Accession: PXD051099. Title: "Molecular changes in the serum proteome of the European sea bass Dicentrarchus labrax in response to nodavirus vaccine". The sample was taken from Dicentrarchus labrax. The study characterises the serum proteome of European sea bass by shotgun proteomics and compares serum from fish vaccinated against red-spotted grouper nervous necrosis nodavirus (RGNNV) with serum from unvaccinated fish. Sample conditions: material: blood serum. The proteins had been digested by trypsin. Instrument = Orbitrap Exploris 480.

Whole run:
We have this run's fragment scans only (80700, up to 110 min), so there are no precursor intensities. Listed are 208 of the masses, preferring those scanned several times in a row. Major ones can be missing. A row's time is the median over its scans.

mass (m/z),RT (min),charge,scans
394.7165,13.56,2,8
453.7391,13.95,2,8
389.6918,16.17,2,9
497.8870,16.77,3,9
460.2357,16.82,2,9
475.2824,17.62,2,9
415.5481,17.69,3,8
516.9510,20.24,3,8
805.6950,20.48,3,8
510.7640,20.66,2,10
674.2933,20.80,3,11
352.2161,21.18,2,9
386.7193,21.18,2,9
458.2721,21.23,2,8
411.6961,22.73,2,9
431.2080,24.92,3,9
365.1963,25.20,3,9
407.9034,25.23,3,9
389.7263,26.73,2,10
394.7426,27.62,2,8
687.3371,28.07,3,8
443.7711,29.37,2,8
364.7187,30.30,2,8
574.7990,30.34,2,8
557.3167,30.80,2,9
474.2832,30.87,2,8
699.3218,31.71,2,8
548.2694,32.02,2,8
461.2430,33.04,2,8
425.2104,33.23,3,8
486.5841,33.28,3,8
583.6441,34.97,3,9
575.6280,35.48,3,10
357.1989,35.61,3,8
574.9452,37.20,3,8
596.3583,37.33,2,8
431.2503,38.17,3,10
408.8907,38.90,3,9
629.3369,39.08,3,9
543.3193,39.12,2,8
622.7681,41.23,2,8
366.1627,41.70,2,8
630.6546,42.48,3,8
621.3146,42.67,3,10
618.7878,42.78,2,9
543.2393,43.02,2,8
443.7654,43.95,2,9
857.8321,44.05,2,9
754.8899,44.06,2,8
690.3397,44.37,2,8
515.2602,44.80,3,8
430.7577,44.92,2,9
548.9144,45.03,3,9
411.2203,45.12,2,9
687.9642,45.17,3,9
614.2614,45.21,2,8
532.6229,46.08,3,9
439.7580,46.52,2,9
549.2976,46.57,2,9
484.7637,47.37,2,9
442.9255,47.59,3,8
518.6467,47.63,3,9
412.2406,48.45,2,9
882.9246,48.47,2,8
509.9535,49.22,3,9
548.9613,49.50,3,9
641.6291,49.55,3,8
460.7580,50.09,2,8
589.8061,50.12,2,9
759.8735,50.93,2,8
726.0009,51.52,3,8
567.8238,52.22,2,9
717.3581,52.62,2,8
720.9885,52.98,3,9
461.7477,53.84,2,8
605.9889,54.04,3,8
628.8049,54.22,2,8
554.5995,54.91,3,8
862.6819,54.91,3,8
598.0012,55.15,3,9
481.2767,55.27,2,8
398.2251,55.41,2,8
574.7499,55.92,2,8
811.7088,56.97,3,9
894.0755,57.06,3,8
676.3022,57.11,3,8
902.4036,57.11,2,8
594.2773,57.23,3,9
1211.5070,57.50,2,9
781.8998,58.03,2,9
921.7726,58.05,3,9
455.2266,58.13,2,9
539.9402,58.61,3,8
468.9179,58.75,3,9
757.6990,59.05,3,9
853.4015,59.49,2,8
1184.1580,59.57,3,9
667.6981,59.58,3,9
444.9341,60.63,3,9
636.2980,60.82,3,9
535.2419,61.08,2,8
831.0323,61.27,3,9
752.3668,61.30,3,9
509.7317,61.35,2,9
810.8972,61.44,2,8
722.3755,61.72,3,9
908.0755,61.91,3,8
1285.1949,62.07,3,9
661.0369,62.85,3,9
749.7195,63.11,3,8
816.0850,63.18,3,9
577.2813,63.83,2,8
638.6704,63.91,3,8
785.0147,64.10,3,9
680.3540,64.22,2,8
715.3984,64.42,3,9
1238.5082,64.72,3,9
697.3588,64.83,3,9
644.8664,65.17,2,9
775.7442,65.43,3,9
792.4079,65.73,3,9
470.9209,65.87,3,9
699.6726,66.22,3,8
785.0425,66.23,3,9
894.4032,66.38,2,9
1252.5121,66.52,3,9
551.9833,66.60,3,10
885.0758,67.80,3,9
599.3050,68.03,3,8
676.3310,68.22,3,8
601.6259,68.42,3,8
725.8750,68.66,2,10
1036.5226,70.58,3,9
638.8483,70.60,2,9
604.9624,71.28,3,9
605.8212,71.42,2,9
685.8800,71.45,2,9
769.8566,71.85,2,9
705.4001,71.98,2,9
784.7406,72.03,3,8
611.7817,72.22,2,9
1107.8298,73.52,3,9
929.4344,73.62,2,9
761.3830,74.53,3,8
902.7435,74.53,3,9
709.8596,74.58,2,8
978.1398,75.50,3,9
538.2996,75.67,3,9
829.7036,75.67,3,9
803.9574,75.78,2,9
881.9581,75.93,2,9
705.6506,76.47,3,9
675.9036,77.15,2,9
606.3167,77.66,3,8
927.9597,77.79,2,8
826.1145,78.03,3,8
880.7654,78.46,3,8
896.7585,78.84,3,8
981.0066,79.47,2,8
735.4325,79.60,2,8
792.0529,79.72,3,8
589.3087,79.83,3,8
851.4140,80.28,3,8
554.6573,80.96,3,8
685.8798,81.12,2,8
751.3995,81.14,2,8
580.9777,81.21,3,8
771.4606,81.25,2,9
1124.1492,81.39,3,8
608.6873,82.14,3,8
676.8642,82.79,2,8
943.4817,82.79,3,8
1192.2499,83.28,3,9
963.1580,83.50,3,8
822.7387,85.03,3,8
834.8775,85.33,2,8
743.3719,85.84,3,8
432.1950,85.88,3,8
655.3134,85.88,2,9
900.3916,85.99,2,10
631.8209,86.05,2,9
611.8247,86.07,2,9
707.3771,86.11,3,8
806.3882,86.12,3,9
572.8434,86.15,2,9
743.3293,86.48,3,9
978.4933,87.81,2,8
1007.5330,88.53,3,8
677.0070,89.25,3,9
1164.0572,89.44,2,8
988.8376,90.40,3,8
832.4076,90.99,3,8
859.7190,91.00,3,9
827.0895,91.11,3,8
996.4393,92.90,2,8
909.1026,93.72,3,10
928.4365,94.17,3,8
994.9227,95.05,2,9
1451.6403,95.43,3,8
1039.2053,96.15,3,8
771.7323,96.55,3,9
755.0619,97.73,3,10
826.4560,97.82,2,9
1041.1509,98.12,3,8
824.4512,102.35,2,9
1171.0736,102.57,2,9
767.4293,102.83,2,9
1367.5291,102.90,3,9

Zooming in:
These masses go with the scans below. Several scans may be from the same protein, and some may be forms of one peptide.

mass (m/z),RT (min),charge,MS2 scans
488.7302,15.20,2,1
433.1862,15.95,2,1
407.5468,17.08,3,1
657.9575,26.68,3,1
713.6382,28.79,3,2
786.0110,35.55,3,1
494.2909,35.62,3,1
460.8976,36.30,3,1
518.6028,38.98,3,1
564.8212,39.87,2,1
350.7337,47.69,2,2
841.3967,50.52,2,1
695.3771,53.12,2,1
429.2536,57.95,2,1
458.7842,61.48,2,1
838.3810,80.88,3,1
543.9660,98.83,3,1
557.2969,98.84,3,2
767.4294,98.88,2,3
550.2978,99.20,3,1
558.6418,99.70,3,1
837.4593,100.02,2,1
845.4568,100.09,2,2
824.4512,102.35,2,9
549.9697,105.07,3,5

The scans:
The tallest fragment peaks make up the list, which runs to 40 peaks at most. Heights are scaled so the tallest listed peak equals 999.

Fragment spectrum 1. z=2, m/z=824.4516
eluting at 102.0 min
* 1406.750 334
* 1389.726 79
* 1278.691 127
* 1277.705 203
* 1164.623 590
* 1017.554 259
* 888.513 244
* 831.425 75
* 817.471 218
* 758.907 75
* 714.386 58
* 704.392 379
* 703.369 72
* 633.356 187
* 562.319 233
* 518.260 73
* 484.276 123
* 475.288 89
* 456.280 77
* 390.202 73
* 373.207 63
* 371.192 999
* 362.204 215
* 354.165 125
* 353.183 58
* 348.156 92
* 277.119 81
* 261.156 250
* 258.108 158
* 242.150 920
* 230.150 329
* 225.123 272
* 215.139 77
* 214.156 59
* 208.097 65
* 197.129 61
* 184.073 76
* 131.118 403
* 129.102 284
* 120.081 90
Best match: LQEIFEAIAASITKN (99%)
Fragment ions:
120.081: immonium F
197.129: internal IT-H2O
214.156: a2
215.139: internal IT
225.123: b2-NH3
230.150: internal TK
242.150: b2
258.108: internal QE
261.156: y2
277.119: internal FE
348.156: internal FEA
353.183: b3-H2O
354.165: b3-NH3
362.204: y3
371.192: b3
373.207: internal ASIT
390.202: internal EIF
456.280: a4
475.288: y4
484.276: b4
518.260: internal QEIF
562.319: y5
633.356: y6
704.392: y7
758.907: y14-H2O²⁺
817.471: y8
831.425: b7
888.513: y9
1017.554: y10
1164.623: y11
1277.705: y12
1389.726: y13-NH3
1406.750: y13

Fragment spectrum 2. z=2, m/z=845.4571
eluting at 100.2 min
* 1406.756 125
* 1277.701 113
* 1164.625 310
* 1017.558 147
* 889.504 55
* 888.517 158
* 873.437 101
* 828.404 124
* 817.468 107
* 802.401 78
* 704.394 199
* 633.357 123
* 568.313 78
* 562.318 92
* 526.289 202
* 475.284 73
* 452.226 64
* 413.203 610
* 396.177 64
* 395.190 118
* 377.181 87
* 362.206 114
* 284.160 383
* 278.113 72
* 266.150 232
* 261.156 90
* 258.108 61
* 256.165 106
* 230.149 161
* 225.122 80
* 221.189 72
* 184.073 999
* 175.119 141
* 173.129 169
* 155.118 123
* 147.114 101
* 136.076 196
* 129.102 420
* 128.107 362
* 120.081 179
Compared with scan 1, this peptide measures about 42.01 Da heavier. Recurring here: that scan's y6, y7, y8, y9, y10, y11, y12 and y13. Moved by the same mass: scan 1's b2 to 284.160, b3 to 413.203, b4 to 526.289, b7 to 873.437.
Best match: [Acetyl]-LQEIFEAIAASITKN (75%)
Fragment ions:
120.081: immonium F
128.107: a1
230.149: internal TK
256.165: a2
258.108: internal QE
261.156: y2
266.150: b2-H2O
284.160: b2
362.206: y3
395.190: b3-H2O
396.177: b3-NH3
413.203: b3
475.284: y4
526.289: b4
562.318: y5
633.357: y6
704.394: y7
802.401: b6
817.468: y8
873.437: b7
888.517: y9
1017.558: y10
1164.625: y11
1277.701: y12
1406.756: y13

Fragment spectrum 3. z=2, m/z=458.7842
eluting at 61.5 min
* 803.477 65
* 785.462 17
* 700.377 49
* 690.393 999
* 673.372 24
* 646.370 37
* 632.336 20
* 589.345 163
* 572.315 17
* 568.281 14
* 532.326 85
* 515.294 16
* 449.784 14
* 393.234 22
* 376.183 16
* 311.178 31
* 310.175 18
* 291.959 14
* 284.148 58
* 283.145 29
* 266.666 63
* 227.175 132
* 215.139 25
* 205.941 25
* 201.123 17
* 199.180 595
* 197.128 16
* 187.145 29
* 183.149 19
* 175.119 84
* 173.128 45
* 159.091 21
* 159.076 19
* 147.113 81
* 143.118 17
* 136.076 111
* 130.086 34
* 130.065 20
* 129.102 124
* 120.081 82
Best match: LITGPLFR (99%)
Fragment ions:
120.081: immonium F
159.076: internal TG
175.119: y1
187.145: internal IT-CO
197.128: internal IT-H2O
199.180: a2
215.139: internal IT
227.175: b2
266.666: y4²⁺
393.234: y7-H2O²⁺
515.294: y4-NH3
532.326: y4
572.315: y5-NH3
589.345: y5
673.372: y6-NH3
690.393: y6
785.462: y7-H2O
803.477: y7

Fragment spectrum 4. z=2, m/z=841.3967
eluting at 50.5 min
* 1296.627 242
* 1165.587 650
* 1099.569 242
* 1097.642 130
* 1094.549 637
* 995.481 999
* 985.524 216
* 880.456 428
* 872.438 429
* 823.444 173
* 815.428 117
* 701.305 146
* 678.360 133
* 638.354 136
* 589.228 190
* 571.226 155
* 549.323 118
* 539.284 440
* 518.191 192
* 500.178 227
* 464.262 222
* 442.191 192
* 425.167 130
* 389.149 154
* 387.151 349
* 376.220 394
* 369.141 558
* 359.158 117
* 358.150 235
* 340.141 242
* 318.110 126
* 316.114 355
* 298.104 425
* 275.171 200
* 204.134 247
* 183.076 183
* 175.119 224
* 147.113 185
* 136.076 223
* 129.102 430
Best match: GHQC[Carbamidomethyl]RNNLYYTAGK (90%)
Fragment ions:
129.102: y1-H2O
136.076: immonium Y
147.113: y1
204.134: y2
275.171: y3
376.220: y4
539.284: y5
815.428: y7

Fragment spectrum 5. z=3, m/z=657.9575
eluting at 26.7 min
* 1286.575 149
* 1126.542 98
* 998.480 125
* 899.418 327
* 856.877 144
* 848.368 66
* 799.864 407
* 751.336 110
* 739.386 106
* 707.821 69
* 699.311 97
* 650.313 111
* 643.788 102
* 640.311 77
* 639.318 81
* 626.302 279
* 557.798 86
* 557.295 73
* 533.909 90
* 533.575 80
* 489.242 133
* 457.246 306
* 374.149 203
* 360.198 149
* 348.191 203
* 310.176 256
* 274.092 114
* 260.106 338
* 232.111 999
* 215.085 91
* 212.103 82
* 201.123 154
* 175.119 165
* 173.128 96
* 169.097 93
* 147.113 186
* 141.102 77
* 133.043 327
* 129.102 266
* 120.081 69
Best match: C[Carbamidomethyl]VNPSQC[Carbamidomethyl]QVC[Carbamidomethyl]IHEGQR (99%)
Fragment ions:
133.043: a1
175.119: y1
212.103: internal NP
232.111: a2
260.106: b2
360.198: y3
374.149: b3
489.242: y4
533.575: y13³⁺
533.909: y13³⁺ iso1
626.302: y5
643.788: y10²⁺
699.311: y11-NH3²⁺
707.821: y11²⁺
739.386: y6
751.336: y12²⁺
799.864: y13²⁺
848.368: y14-NH3²⁺
856.877: y14²⁺
899.418: y7
998.480: y8
1126.542: y9
1286.575: y10

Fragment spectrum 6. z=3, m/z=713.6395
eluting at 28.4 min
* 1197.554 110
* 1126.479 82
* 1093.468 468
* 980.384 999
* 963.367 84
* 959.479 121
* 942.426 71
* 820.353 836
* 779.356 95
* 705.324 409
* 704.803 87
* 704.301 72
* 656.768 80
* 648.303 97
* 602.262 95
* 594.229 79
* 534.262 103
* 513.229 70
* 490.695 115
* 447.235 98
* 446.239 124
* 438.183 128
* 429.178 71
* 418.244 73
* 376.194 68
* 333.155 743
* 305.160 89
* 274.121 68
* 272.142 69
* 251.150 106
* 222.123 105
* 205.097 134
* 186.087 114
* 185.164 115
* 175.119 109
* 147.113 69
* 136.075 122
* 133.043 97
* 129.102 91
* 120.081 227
Best match: LHSGPC[Carbamidomethyl]QDSTNYNQVC[Carbamidomethyl]MK (90%)
Fragment ions:
129.102: y1-H2O
133.043: immonium C(cam)
136.075: immonium Y
147.113: y1
251.150: b2
333.155: y5²⁺
438.183: y3
779.356: y6
942.426: y7

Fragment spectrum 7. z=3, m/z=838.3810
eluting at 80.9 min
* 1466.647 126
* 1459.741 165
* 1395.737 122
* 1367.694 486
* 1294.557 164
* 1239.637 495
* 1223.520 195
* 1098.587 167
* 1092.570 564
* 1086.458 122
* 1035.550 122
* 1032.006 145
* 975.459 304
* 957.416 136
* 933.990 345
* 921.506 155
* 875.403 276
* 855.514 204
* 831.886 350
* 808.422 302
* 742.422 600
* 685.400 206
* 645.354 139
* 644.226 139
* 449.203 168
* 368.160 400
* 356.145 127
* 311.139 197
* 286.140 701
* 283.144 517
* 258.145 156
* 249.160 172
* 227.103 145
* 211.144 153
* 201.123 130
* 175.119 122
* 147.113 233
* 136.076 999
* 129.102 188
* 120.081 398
Best match: unknown
Part of the spectrum fits: DGLYLSLSPVTAAHEGEYAC[Carbamidomethyl]MVK, charge 3, m/z 837.73; its peaks: y1 147.113, b3 286.140, b4 449.203, y8 957.416, y9 1086.458, y10 1223.520, y11 1294.557, y13 1466.647

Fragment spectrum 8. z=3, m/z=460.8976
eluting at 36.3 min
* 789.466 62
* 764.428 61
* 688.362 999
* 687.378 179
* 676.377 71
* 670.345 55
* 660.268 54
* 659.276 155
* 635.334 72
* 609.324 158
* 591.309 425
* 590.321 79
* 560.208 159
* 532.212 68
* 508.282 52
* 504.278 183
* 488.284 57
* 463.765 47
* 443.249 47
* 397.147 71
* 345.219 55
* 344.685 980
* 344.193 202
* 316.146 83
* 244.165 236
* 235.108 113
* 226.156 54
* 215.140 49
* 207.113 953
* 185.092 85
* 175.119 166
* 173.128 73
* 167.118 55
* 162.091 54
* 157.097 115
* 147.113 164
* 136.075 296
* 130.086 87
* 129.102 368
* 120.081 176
Best match: SDHGYVLTYTPK (99%)
Fragment ions:
129.102: y1-H2O
130.086: y1-NH3
136.075: immonium Y
147.113: y1
226.156: y2-H2O
244.165: y2
345.219: y3
397.147: b4
508.282: y4
532.212: a5
560.208: b5
591.309: y5-H2O
609.324: y5
659.276: b6

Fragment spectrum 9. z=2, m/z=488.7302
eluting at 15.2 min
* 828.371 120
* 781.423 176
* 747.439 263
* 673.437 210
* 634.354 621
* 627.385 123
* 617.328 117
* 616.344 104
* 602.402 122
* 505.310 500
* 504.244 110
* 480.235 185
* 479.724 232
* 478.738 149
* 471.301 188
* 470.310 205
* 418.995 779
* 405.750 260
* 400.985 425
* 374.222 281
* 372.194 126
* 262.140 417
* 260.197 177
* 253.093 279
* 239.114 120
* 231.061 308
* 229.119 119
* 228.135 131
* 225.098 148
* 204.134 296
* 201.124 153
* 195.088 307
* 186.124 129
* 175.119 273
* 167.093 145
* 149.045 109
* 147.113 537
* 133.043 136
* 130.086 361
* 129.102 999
Best match: QAC[Carbamidomethyl]LDQGGK (99%)
Fragment ions:
129.102: y1-H2O
130.086: y1-NH3
133.043: immonium C(cam)
147.113: y1
186.124: y2-H2O
204.134: y2
372.194: y4-NH3
479.724: parent-H2O²⁺
504.244: y5
617.328: y6

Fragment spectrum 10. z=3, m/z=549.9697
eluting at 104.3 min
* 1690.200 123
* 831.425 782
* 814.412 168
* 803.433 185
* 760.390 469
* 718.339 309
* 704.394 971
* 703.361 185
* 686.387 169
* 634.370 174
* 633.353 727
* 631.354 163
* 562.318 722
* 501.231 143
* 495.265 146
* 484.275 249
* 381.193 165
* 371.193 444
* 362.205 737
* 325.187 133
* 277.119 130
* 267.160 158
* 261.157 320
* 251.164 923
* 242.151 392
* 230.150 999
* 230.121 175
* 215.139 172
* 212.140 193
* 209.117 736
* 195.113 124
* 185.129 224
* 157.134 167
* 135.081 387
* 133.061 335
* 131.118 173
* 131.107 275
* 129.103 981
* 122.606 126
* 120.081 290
The same neutral mass as scan 1, at another charge, but 2 min later. The peaks in common include scan 1's b3, b4, b7, y2, y3, y5, y6 and y7.
Best match: LQEIFEAIAASITKN (99%)
Fragment ions:
120.081: immonium F
133.061: y1
157.134: internal AI-CO
185.129: internal AI
212.140: internal TK-H2O
215.139: internal IT
230.150: internal TK
242.151: b2
261.157: y2
277.119: internal FE
362.205: y3
371.193: b3
484.275: b4
562.318: y5
631.354: b5
633.353: y6
686.387: y7-H2O
704.394: y7
760.390: b6
803.433: a7
814.412: b7-NH3
831.425: b7

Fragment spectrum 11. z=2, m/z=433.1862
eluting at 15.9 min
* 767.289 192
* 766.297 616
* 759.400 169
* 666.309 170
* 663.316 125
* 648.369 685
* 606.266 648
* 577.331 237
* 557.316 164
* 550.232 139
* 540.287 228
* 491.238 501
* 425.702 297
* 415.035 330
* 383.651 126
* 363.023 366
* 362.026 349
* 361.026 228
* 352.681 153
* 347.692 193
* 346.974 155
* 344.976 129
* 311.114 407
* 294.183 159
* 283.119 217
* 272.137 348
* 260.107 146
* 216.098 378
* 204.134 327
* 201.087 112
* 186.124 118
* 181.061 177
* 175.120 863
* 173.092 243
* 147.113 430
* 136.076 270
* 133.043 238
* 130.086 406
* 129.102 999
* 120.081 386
Best match: VC[Carbamidomethyl]DGVC[Carbamidomethyl]R (95%)
Fragment ions:
133.043: immonium C(cam)
175.120: y1
260.107: b2
383.651: y6²⁺
491.238: y4
606.266: y5
766.297: y6

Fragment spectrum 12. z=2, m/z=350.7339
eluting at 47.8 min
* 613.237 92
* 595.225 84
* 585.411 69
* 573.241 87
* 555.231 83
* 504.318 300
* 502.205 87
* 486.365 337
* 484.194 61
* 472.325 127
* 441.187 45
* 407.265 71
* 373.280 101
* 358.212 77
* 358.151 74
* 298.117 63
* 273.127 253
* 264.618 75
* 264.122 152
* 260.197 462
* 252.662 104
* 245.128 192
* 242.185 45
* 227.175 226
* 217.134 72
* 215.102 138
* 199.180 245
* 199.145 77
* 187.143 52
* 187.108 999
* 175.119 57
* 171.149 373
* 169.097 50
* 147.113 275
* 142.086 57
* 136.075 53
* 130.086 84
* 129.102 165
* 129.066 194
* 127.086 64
Best match: no confident match

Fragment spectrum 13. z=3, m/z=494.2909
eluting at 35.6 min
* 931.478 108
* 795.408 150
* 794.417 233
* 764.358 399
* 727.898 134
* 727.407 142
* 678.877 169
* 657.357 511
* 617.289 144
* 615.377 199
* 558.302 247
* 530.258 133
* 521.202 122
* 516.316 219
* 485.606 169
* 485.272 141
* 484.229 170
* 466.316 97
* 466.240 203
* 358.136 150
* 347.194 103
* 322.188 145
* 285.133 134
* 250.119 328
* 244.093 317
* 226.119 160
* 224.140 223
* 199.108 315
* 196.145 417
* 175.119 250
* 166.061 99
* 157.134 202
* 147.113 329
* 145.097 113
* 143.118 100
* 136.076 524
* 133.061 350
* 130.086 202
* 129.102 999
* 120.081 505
Best match: RPVLQGSQVEIVR (90%)
Fragment ions:
175.119: y1
466.316: b4
516.316: y4
615.377: y5

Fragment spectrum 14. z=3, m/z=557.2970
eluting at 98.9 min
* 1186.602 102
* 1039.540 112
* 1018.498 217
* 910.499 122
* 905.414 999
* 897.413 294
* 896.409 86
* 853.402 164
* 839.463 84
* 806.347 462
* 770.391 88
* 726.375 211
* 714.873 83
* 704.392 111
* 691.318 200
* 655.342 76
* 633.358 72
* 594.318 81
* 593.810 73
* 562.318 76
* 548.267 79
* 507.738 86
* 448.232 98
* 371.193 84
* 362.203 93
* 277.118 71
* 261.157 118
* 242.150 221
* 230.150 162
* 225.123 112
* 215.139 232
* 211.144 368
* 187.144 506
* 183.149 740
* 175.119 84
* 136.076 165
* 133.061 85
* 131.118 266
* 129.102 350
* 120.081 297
Relative to scan 1, this peptide measures about 21.98 Da heavier. The peaks in common include that scan's b2, b3, y2, y3, y5, y6 and y7. Shifted by that mass: that scan's b7 to 853.402, y10 to 1039.540, y11 to 1186.602.
Best match: LQEIFEAIAASITKN and a sodium ion in place of a proton (+21.982 Da), position not fixed by the fragments (90%)
Fragment ions:
120.081: immonium F
133.061: y1
225.123: b2-NH3
242.150: b2
261.157: y2
362.203: y3
371.193: b3
562.318: y5
593.810: y11²⁺
633.358: y6
704.392: y7
714.873: y13²⁺
770.391: y14-NH3²⁺
853.402: b7
1039.540: y10
1186.602: y11

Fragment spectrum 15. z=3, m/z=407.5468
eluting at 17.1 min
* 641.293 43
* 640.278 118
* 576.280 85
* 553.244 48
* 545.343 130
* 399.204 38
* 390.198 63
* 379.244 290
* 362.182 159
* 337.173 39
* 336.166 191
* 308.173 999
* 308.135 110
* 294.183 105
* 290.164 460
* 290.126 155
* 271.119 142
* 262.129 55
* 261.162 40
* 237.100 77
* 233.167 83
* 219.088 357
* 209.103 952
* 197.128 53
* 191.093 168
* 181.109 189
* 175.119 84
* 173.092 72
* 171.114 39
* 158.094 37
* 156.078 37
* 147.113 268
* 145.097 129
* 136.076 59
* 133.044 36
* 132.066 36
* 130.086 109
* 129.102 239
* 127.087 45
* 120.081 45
Best match: unidentified

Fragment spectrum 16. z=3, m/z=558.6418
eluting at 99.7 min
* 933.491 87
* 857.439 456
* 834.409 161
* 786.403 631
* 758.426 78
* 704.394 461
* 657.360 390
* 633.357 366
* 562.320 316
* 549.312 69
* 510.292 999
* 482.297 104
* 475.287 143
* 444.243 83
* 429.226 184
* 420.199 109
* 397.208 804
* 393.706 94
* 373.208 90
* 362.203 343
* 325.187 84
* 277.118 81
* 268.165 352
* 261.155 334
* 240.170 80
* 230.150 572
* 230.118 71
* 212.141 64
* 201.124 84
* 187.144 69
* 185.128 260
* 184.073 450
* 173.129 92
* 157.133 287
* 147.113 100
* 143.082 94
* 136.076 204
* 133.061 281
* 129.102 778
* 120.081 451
Compared with scan 1, the neutral mass is about 26.01 Da heavier. The peaks in common include that scan's y2, y3, y4, y5, y6 and y7. Moved by the same mass: that scan's b2 to 268.165, b3 to 397.208, b4 to 510.292, b7 to 857.439.
Best match: [Delta:H(2)C(2)]-LQEIFEAIAASITKN (90%)
Fragment ions:
120.081: immonium F
133.061: y1
143.082: internal AA
157.133: internal AI-CO
173.129: internal SI-CO
185.128: internal AI
201.124: internal SI
212.141: internal TK-H2O
230.150: internal TK
240.170: a2
261.155: y2
268.165: b2
277.118: internal FE
362.203: y3
373.208: internal ASIT
397.208: b3
475.287: y4
482.297: a4
510.292: b4
562.320: y5
633.357: y6
657.360: b5
704.394: y7
786.403: b6
857.439: b7

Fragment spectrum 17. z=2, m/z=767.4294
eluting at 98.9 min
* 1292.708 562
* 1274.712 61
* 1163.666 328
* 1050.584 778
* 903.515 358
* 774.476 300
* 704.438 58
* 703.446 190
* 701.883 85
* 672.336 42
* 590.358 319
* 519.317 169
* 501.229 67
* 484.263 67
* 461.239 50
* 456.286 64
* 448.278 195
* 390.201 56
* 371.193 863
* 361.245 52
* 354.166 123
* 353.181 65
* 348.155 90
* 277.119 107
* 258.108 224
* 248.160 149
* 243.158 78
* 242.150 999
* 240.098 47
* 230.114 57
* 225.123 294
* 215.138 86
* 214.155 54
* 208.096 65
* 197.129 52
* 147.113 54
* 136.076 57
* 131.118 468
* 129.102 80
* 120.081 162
Compared with scan 10, this peptide measures about 114.04 Da lighter. The peaks in common include scan 10's b2 and b3. Shifted by that mass: scan 10's y2 to 147.113 (y1 here), y3 to 248.160 (y2 here), y5 to 448.278 (y4 here), y6 to 519.317 (y5 here), y7 to 590.358 (y6 here).
Best match: LQEIFEAIAASITK (99%)
Fragment ions:
120.081: immonium F
129.102: y1-H2O
147.113: y1
197.129: internal IT-H2O
214.155: a2
215.138: internal IT
225.123: b2-NH3
230.114: internal AAS
240.098: internal QE-H2O
242.150: b2
248.160: y2
258.108: internal QE
277.119: internal FE
348.155: internal FEA
353.181: b3-H2O
354.166: b3-NH3
361.245: y3
371.193: b3
390.201: internal EIF
448.278: y4
461.239: internal IFEA
519.317: y5
590.358: y6
701.883: y13-H2O²⁺
774.476: y8
903.515: y9
1050.584: y10
1163.666: y11
1274.712: y12-H2O
1292.708: y12

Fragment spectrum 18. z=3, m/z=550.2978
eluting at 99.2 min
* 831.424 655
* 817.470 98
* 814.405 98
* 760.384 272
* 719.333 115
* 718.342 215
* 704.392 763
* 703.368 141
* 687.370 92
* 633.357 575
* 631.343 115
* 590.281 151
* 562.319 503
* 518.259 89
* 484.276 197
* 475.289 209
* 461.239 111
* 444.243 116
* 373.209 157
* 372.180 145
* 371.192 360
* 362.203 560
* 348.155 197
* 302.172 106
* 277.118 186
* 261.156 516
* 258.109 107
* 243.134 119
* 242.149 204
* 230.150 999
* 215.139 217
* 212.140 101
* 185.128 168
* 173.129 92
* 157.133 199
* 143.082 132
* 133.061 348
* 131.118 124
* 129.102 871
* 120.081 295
Best match: LQEIFEAIAASITKN with an M+1 precursor (45%)
Fragment ions:
120.081: immonium F
133.061: y1
143.082: internal AA
157.133: internal AI-CO
185.128: internal AI
212.140: internal TK-H2O
215.139: internal IT
230.150: internal TK
242.149: b2
243.134: internal EI
258.109: internal QE
261.156: y2
277.118: internal FE
302.172: internal SIT
348.155: internal FEA
362.203: y3
371.192: b3
373.209: internal ASIT
461.239: internal IFEA
475.289: y4
484.276: b4
518.259: internal QEIF
562.319: y5
631.343: b5
633.357: y6
687.370: y7-NH3
704.392: y7
760.384: b6
817.470: y8
831.424: b7

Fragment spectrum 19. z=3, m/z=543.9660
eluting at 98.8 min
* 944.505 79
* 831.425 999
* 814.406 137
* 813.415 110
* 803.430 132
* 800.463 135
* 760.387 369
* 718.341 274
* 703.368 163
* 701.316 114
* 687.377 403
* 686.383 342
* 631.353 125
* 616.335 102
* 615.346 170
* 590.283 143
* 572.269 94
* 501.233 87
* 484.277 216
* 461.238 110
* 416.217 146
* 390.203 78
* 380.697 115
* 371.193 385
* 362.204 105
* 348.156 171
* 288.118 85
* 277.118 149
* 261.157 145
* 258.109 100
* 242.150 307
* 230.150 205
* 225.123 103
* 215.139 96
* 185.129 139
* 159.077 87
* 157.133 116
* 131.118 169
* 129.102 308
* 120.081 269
Compared with scan 10, the neutral mass is about 18.01 Da lighter. Shared peaks include scan 10's b2, b3, b4, b6, b7, y2 and y3. Shifted by that mass: that scan's y6 to 615.346, y7 to 686.383.
Best match: LQEIFEAIAAS[Dehydrated]ITKN (80%); or LQEIFEAIAASIT[Dehydrated]KN (5%)
The peaks do not settle the modification site.
Fragment ions under the best match:
120.081: immonium F
157.133: internal AI-CO
185.129: internal AI
215.139: internal IT
225.123: b2-NH3
230.150: internal TK
242.150: b2
258.109: internal QE
261.157: y2
277.118: internal FE
348.156: internal FEA
362.204: y3
371.193: b3
390.203: internal EIF
461.238: internal IFEA
484.277: b4
615.346: y6
686.383: y7
760.387: b6
803.430: a7
813.415: b7-H2O
814.406: b7-NH3
831.425: b7
944.505: b8

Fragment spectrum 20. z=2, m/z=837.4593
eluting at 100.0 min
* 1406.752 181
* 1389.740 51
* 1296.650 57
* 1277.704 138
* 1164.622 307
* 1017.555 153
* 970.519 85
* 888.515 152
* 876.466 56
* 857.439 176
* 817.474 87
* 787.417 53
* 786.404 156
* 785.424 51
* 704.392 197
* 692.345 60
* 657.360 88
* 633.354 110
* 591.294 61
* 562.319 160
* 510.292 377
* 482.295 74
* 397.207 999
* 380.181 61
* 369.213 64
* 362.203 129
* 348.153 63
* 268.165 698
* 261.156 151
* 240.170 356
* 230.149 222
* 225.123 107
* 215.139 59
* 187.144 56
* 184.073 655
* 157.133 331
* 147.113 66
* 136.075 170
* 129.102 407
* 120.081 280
The same neutral mass as scan 16, at another charge and at about the same time. Recurring here: that scan's b5, b6, b7, y2, y3, y5, y6 and y7.
Best match: [Delta:H(2)C(2)]-LQEIFEAIAASITKN (85%)
Fragment ions:
120.081: immonium F
187.144: internal IT-CO
215.139: internal IT
230.149: internal TK
240.170: a2
261.156: y2
268.165: b2
348.153: internal FEA
362.203: y3
369.213: a3
380.181: b3-NH3
397.207: b3
482.295: a4
510.292: b4
562.319: y5
633.354: y6
657.360: b5
704.392: y7
786.404: b6
817.474: y8
857.439: b7
888.515: y9
970.519: b8
1017.555: y10
1164.622: y11
1277.704: y12
1406.752: y13

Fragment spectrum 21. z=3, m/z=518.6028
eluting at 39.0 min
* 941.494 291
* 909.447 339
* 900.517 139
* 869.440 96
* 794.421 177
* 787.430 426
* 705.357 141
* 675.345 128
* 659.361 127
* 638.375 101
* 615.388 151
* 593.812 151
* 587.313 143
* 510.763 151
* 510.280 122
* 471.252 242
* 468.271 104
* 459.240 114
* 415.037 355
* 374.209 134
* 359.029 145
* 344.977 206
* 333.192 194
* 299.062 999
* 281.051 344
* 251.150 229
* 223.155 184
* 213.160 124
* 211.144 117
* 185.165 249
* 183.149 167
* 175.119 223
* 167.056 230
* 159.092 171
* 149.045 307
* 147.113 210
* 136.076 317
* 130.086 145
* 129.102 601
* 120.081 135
Best match: VLVENEAC[Carbamidomethyl]GIVGHR with an M+1 precursor (85%)
Fragment ions:
175.119: y1
185.165: a2
213.160: b2
468.271: y4
638.375: y6
869.440: y8

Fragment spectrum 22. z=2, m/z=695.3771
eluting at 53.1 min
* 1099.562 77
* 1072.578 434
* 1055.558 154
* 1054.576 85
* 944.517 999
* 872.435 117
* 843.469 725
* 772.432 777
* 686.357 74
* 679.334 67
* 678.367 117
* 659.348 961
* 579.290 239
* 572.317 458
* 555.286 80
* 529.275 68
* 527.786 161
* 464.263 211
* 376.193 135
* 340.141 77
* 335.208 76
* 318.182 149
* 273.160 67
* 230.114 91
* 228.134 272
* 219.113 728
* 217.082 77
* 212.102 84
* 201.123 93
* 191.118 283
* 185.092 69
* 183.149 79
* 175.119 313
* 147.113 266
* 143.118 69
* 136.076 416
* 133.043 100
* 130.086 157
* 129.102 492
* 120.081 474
Best match: FAVQTAISPVSGGR (99%)
Fragment ions:
120.081: immonium F
175.119: y1
185.092: internal SP
191.118: a2
201.123: internal IS
212.102: internal QT-H2O
219.113: b2
228.134: internal VQ
230.114: internal QT
318.182: b3
376.193: y4
527.786: y11-H2O²⁺
529.275: b5-H2O
555.286: y6-NH3
572.317: y6
659.348: y7
772.432: y8
843.469: y9
944.517: y10
1055.558: y11-NH3
1072.578: y11

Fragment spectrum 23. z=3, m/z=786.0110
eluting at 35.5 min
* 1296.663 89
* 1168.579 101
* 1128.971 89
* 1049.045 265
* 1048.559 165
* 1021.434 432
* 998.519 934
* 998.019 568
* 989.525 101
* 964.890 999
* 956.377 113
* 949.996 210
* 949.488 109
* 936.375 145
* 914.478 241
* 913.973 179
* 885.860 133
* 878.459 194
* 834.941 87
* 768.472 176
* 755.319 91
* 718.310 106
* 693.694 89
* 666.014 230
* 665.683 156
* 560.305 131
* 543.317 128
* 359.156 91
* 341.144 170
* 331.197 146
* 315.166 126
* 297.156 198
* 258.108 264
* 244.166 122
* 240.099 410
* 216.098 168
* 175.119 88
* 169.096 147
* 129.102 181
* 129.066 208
Best match: VSQIGTTC[Carbamidomethyl]C[Carbamidomethyl]ELC[Carbamidomethyl]TEPEC[Carbamidomethyl]RR (90%)
Fragment ions:
169.096: b2-H2O
175.119: y1
297.156: b3-H2O
315.166: b3
755.319: y11²⁺
885.860: y13²⁺
936.375: y14²⁺
956.377: y15-NH3²⁺
964.890: y15²⁺
1021.434: y16²⁺
1128.971: y18²⁺

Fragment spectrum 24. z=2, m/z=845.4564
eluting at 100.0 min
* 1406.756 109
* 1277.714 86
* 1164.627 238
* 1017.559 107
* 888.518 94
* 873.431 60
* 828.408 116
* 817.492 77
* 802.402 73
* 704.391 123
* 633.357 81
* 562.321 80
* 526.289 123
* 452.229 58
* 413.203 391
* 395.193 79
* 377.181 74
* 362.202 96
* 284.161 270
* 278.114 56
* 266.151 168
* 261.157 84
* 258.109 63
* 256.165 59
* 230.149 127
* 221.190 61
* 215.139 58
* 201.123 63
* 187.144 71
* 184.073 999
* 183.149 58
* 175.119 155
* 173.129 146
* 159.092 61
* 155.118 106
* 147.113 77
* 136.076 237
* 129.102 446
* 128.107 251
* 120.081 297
Compared with scan 1, the neutral mass is about 42.01 Da heavier. Shared peaks include that scan's y5, y6, y7, y9, y10, y11, y12 and y13. Moved by the same mass: that scan's b2 to 284.161, b3 to 413.203, b4 to 526.289, b7 to 873.431.
Best match: [Acetyl]-LQEIFEAIAASITKN (85%)
Fragment ions:
120.081: immonium F
128.107: a1
173.129: internal SI-CO
187.144: internal IT-CO
201.123: internal SI
215.139: internal IT
230.149: internal TK
256.165: a2
258.109: internal QE
261.157: y2
266.151: b2-H2O
284.161: b2
362.202: y3
395.193: b3-H2O
413.203: b3
526.289: b4
562.321: y5
633.357: y6
704.391: y7
802.402: b6
873.431: b7
888.518: y9
1017.559: y10
1164.627: y11
1277.714: y12
1406.756: y13

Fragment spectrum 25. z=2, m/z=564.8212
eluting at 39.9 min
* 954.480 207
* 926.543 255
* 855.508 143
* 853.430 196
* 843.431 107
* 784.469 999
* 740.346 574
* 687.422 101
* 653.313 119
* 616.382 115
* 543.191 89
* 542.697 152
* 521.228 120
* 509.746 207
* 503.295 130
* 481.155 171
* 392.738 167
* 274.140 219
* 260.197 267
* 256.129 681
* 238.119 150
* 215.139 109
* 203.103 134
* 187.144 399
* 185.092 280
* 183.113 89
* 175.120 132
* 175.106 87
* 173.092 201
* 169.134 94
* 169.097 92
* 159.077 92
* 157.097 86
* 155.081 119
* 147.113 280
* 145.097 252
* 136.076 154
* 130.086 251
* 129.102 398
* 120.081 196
Best match: TTAAPALGSALR (99%)
Fragment ions:
175.106: a2
175.120: y1
185.092: b2-H2O
203.103: b2
256.129: b3-H2O
274.140: b3
392.738: y8²⁺
503.295: y5
616.382: y6
687.422: y7
784.469: y8
855.508: y9
926.543: y10
Apparently also in the isolation window: ATTISYDDIK, charge 2, m/z 563.79; its peaks: y1 147.113, b2 173.092, y2 260.197, y5 653.313, y6 740.346, y7 853.430, y8 954.480

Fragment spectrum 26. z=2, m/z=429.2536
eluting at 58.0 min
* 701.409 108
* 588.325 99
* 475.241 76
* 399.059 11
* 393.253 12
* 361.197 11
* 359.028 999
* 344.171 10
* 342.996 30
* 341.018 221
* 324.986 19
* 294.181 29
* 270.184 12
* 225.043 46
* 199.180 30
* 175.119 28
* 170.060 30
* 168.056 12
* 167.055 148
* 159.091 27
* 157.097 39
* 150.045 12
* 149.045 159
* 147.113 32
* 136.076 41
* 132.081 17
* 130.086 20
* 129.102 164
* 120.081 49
Best match: GVLLNWR (99%)
Fragment ions:
129.102: a2
157.097: b2
159.091: immonium W
175.119: y1
270.184: b3
344.171: y2-NH3
361.197: y2
475.241: y3
588.325: y4
701.409: y5

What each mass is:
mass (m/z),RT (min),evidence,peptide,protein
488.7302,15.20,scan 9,QAC[Carbamidomethyl]LDQGGK,vwf
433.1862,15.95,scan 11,VC[Carbamidomethyl]DGVC[Carbamidomethyl]R,vwf
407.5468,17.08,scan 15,unknown,-
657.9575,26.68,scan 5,C[Carbamidomethyl]VNPSQC[Carbamidomethyl]QVC[Carbamidomethyl]IHEGQR,vwf
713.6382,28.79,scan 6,LHSGPC[Carbamidomethyl]QDSTNYNQVC[Carbamidomethyl]MK,vwf
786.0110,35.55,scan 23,VSQIGTTC[Carbamidomethyl]C[Carbamidomethyl]ELC[Carbamidomethyl]TEPEC[Carbamidomethyl]RR,vwf
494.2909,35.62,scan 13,RPVLQGSQVEIVR,vwf
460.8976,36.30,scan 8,SDHGYVLTYTPK,vwf
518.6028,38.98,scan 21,VLVENEAC[Carbamidomethyl]GIVGHR with an M+1 precursor,vwf
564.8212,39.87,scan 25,TTAAPALGSALR,vwf
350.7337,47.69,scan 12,unknown,-
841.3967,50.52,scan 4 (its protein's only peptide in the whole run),GHQC[Carbamidomethyl]RNNLYYTAGK,EMAP like 6 (A0A8C4H6S6) (rests on one peptide)
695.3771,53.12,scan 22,FAVQTAISPVSGGR,vwf
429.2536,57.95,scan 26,GVLLNWR,vwf
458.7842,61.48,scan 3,LITGPLFR,vwf
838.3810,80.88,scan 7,unknown,-
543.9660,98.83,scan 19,LQEIFEAIAAS[Dehydrated]ITKN (site uncertain),Apolipoprotein A-I (A0A8P4GDQ8)
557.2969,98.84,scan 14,"LQEIFEAIAASITKN, carrying a sodium ion in place of a proton (+21.982 Da) at an undetermined site",Apolipoprotein A-I (A0A8P4GDQ8)
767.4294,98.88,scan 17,LQEIFEAIAASITK,Apolipoprotein A-I (A0A8P4GDQ8)
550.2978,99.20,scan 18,LQEIFEAIAASITKN with an M+1 precursor (only a guess),"Apolipoprotein A-I (A0A8P4GDQ8), if the peptide is right"
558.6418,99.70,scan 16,[Delta:H(2)C(2)]-LQEIFEAIAASITKN,Apolipoprotein A-I (A0A8P4GDQ8)
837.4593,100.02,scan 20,[Delta:H(2)C(2)]-LQEIFEAIAASITKN,Apolipoprotein A-I (A0A8P4GDQ8)
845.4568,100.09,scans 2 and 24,[Acetyl]-LQEIFEAIAASITKN,Apolipoprotein A-I (A0A8P4GDQ8)
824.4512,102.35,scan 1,LQEIFEAIAASITKN,Apolipoprotein A-I (A0A8P4GDQ8)
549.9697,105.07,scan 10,LQEIFEAIAASITKN,Apolipoprotein A-I (A0A8P4GDQ8)

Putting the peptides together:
- Scans 1, 10, 14, 16, 17, 19, 20 and 24: 2 peptides of Apolipoprotein A-I (LOC127362115, A0A8P4GDQ8). These scans cover residues 249-263 of its 263 residues. Scans 2 and 18 may belong here too.
- Scans 3, 5, 6, 8, 9, 11, 13, 21, 22, 23, 25 and 26: 12 peptides of von Willebrand factor (vwf, A0A8C4DJT8). These scans cover residues 631-637, 855-861, 900-913, 938-950, 1050-1057, 1181-1196, 1783-1808, 2013-2030, 2079-2090 and 2739-2766 of its 2852 residues.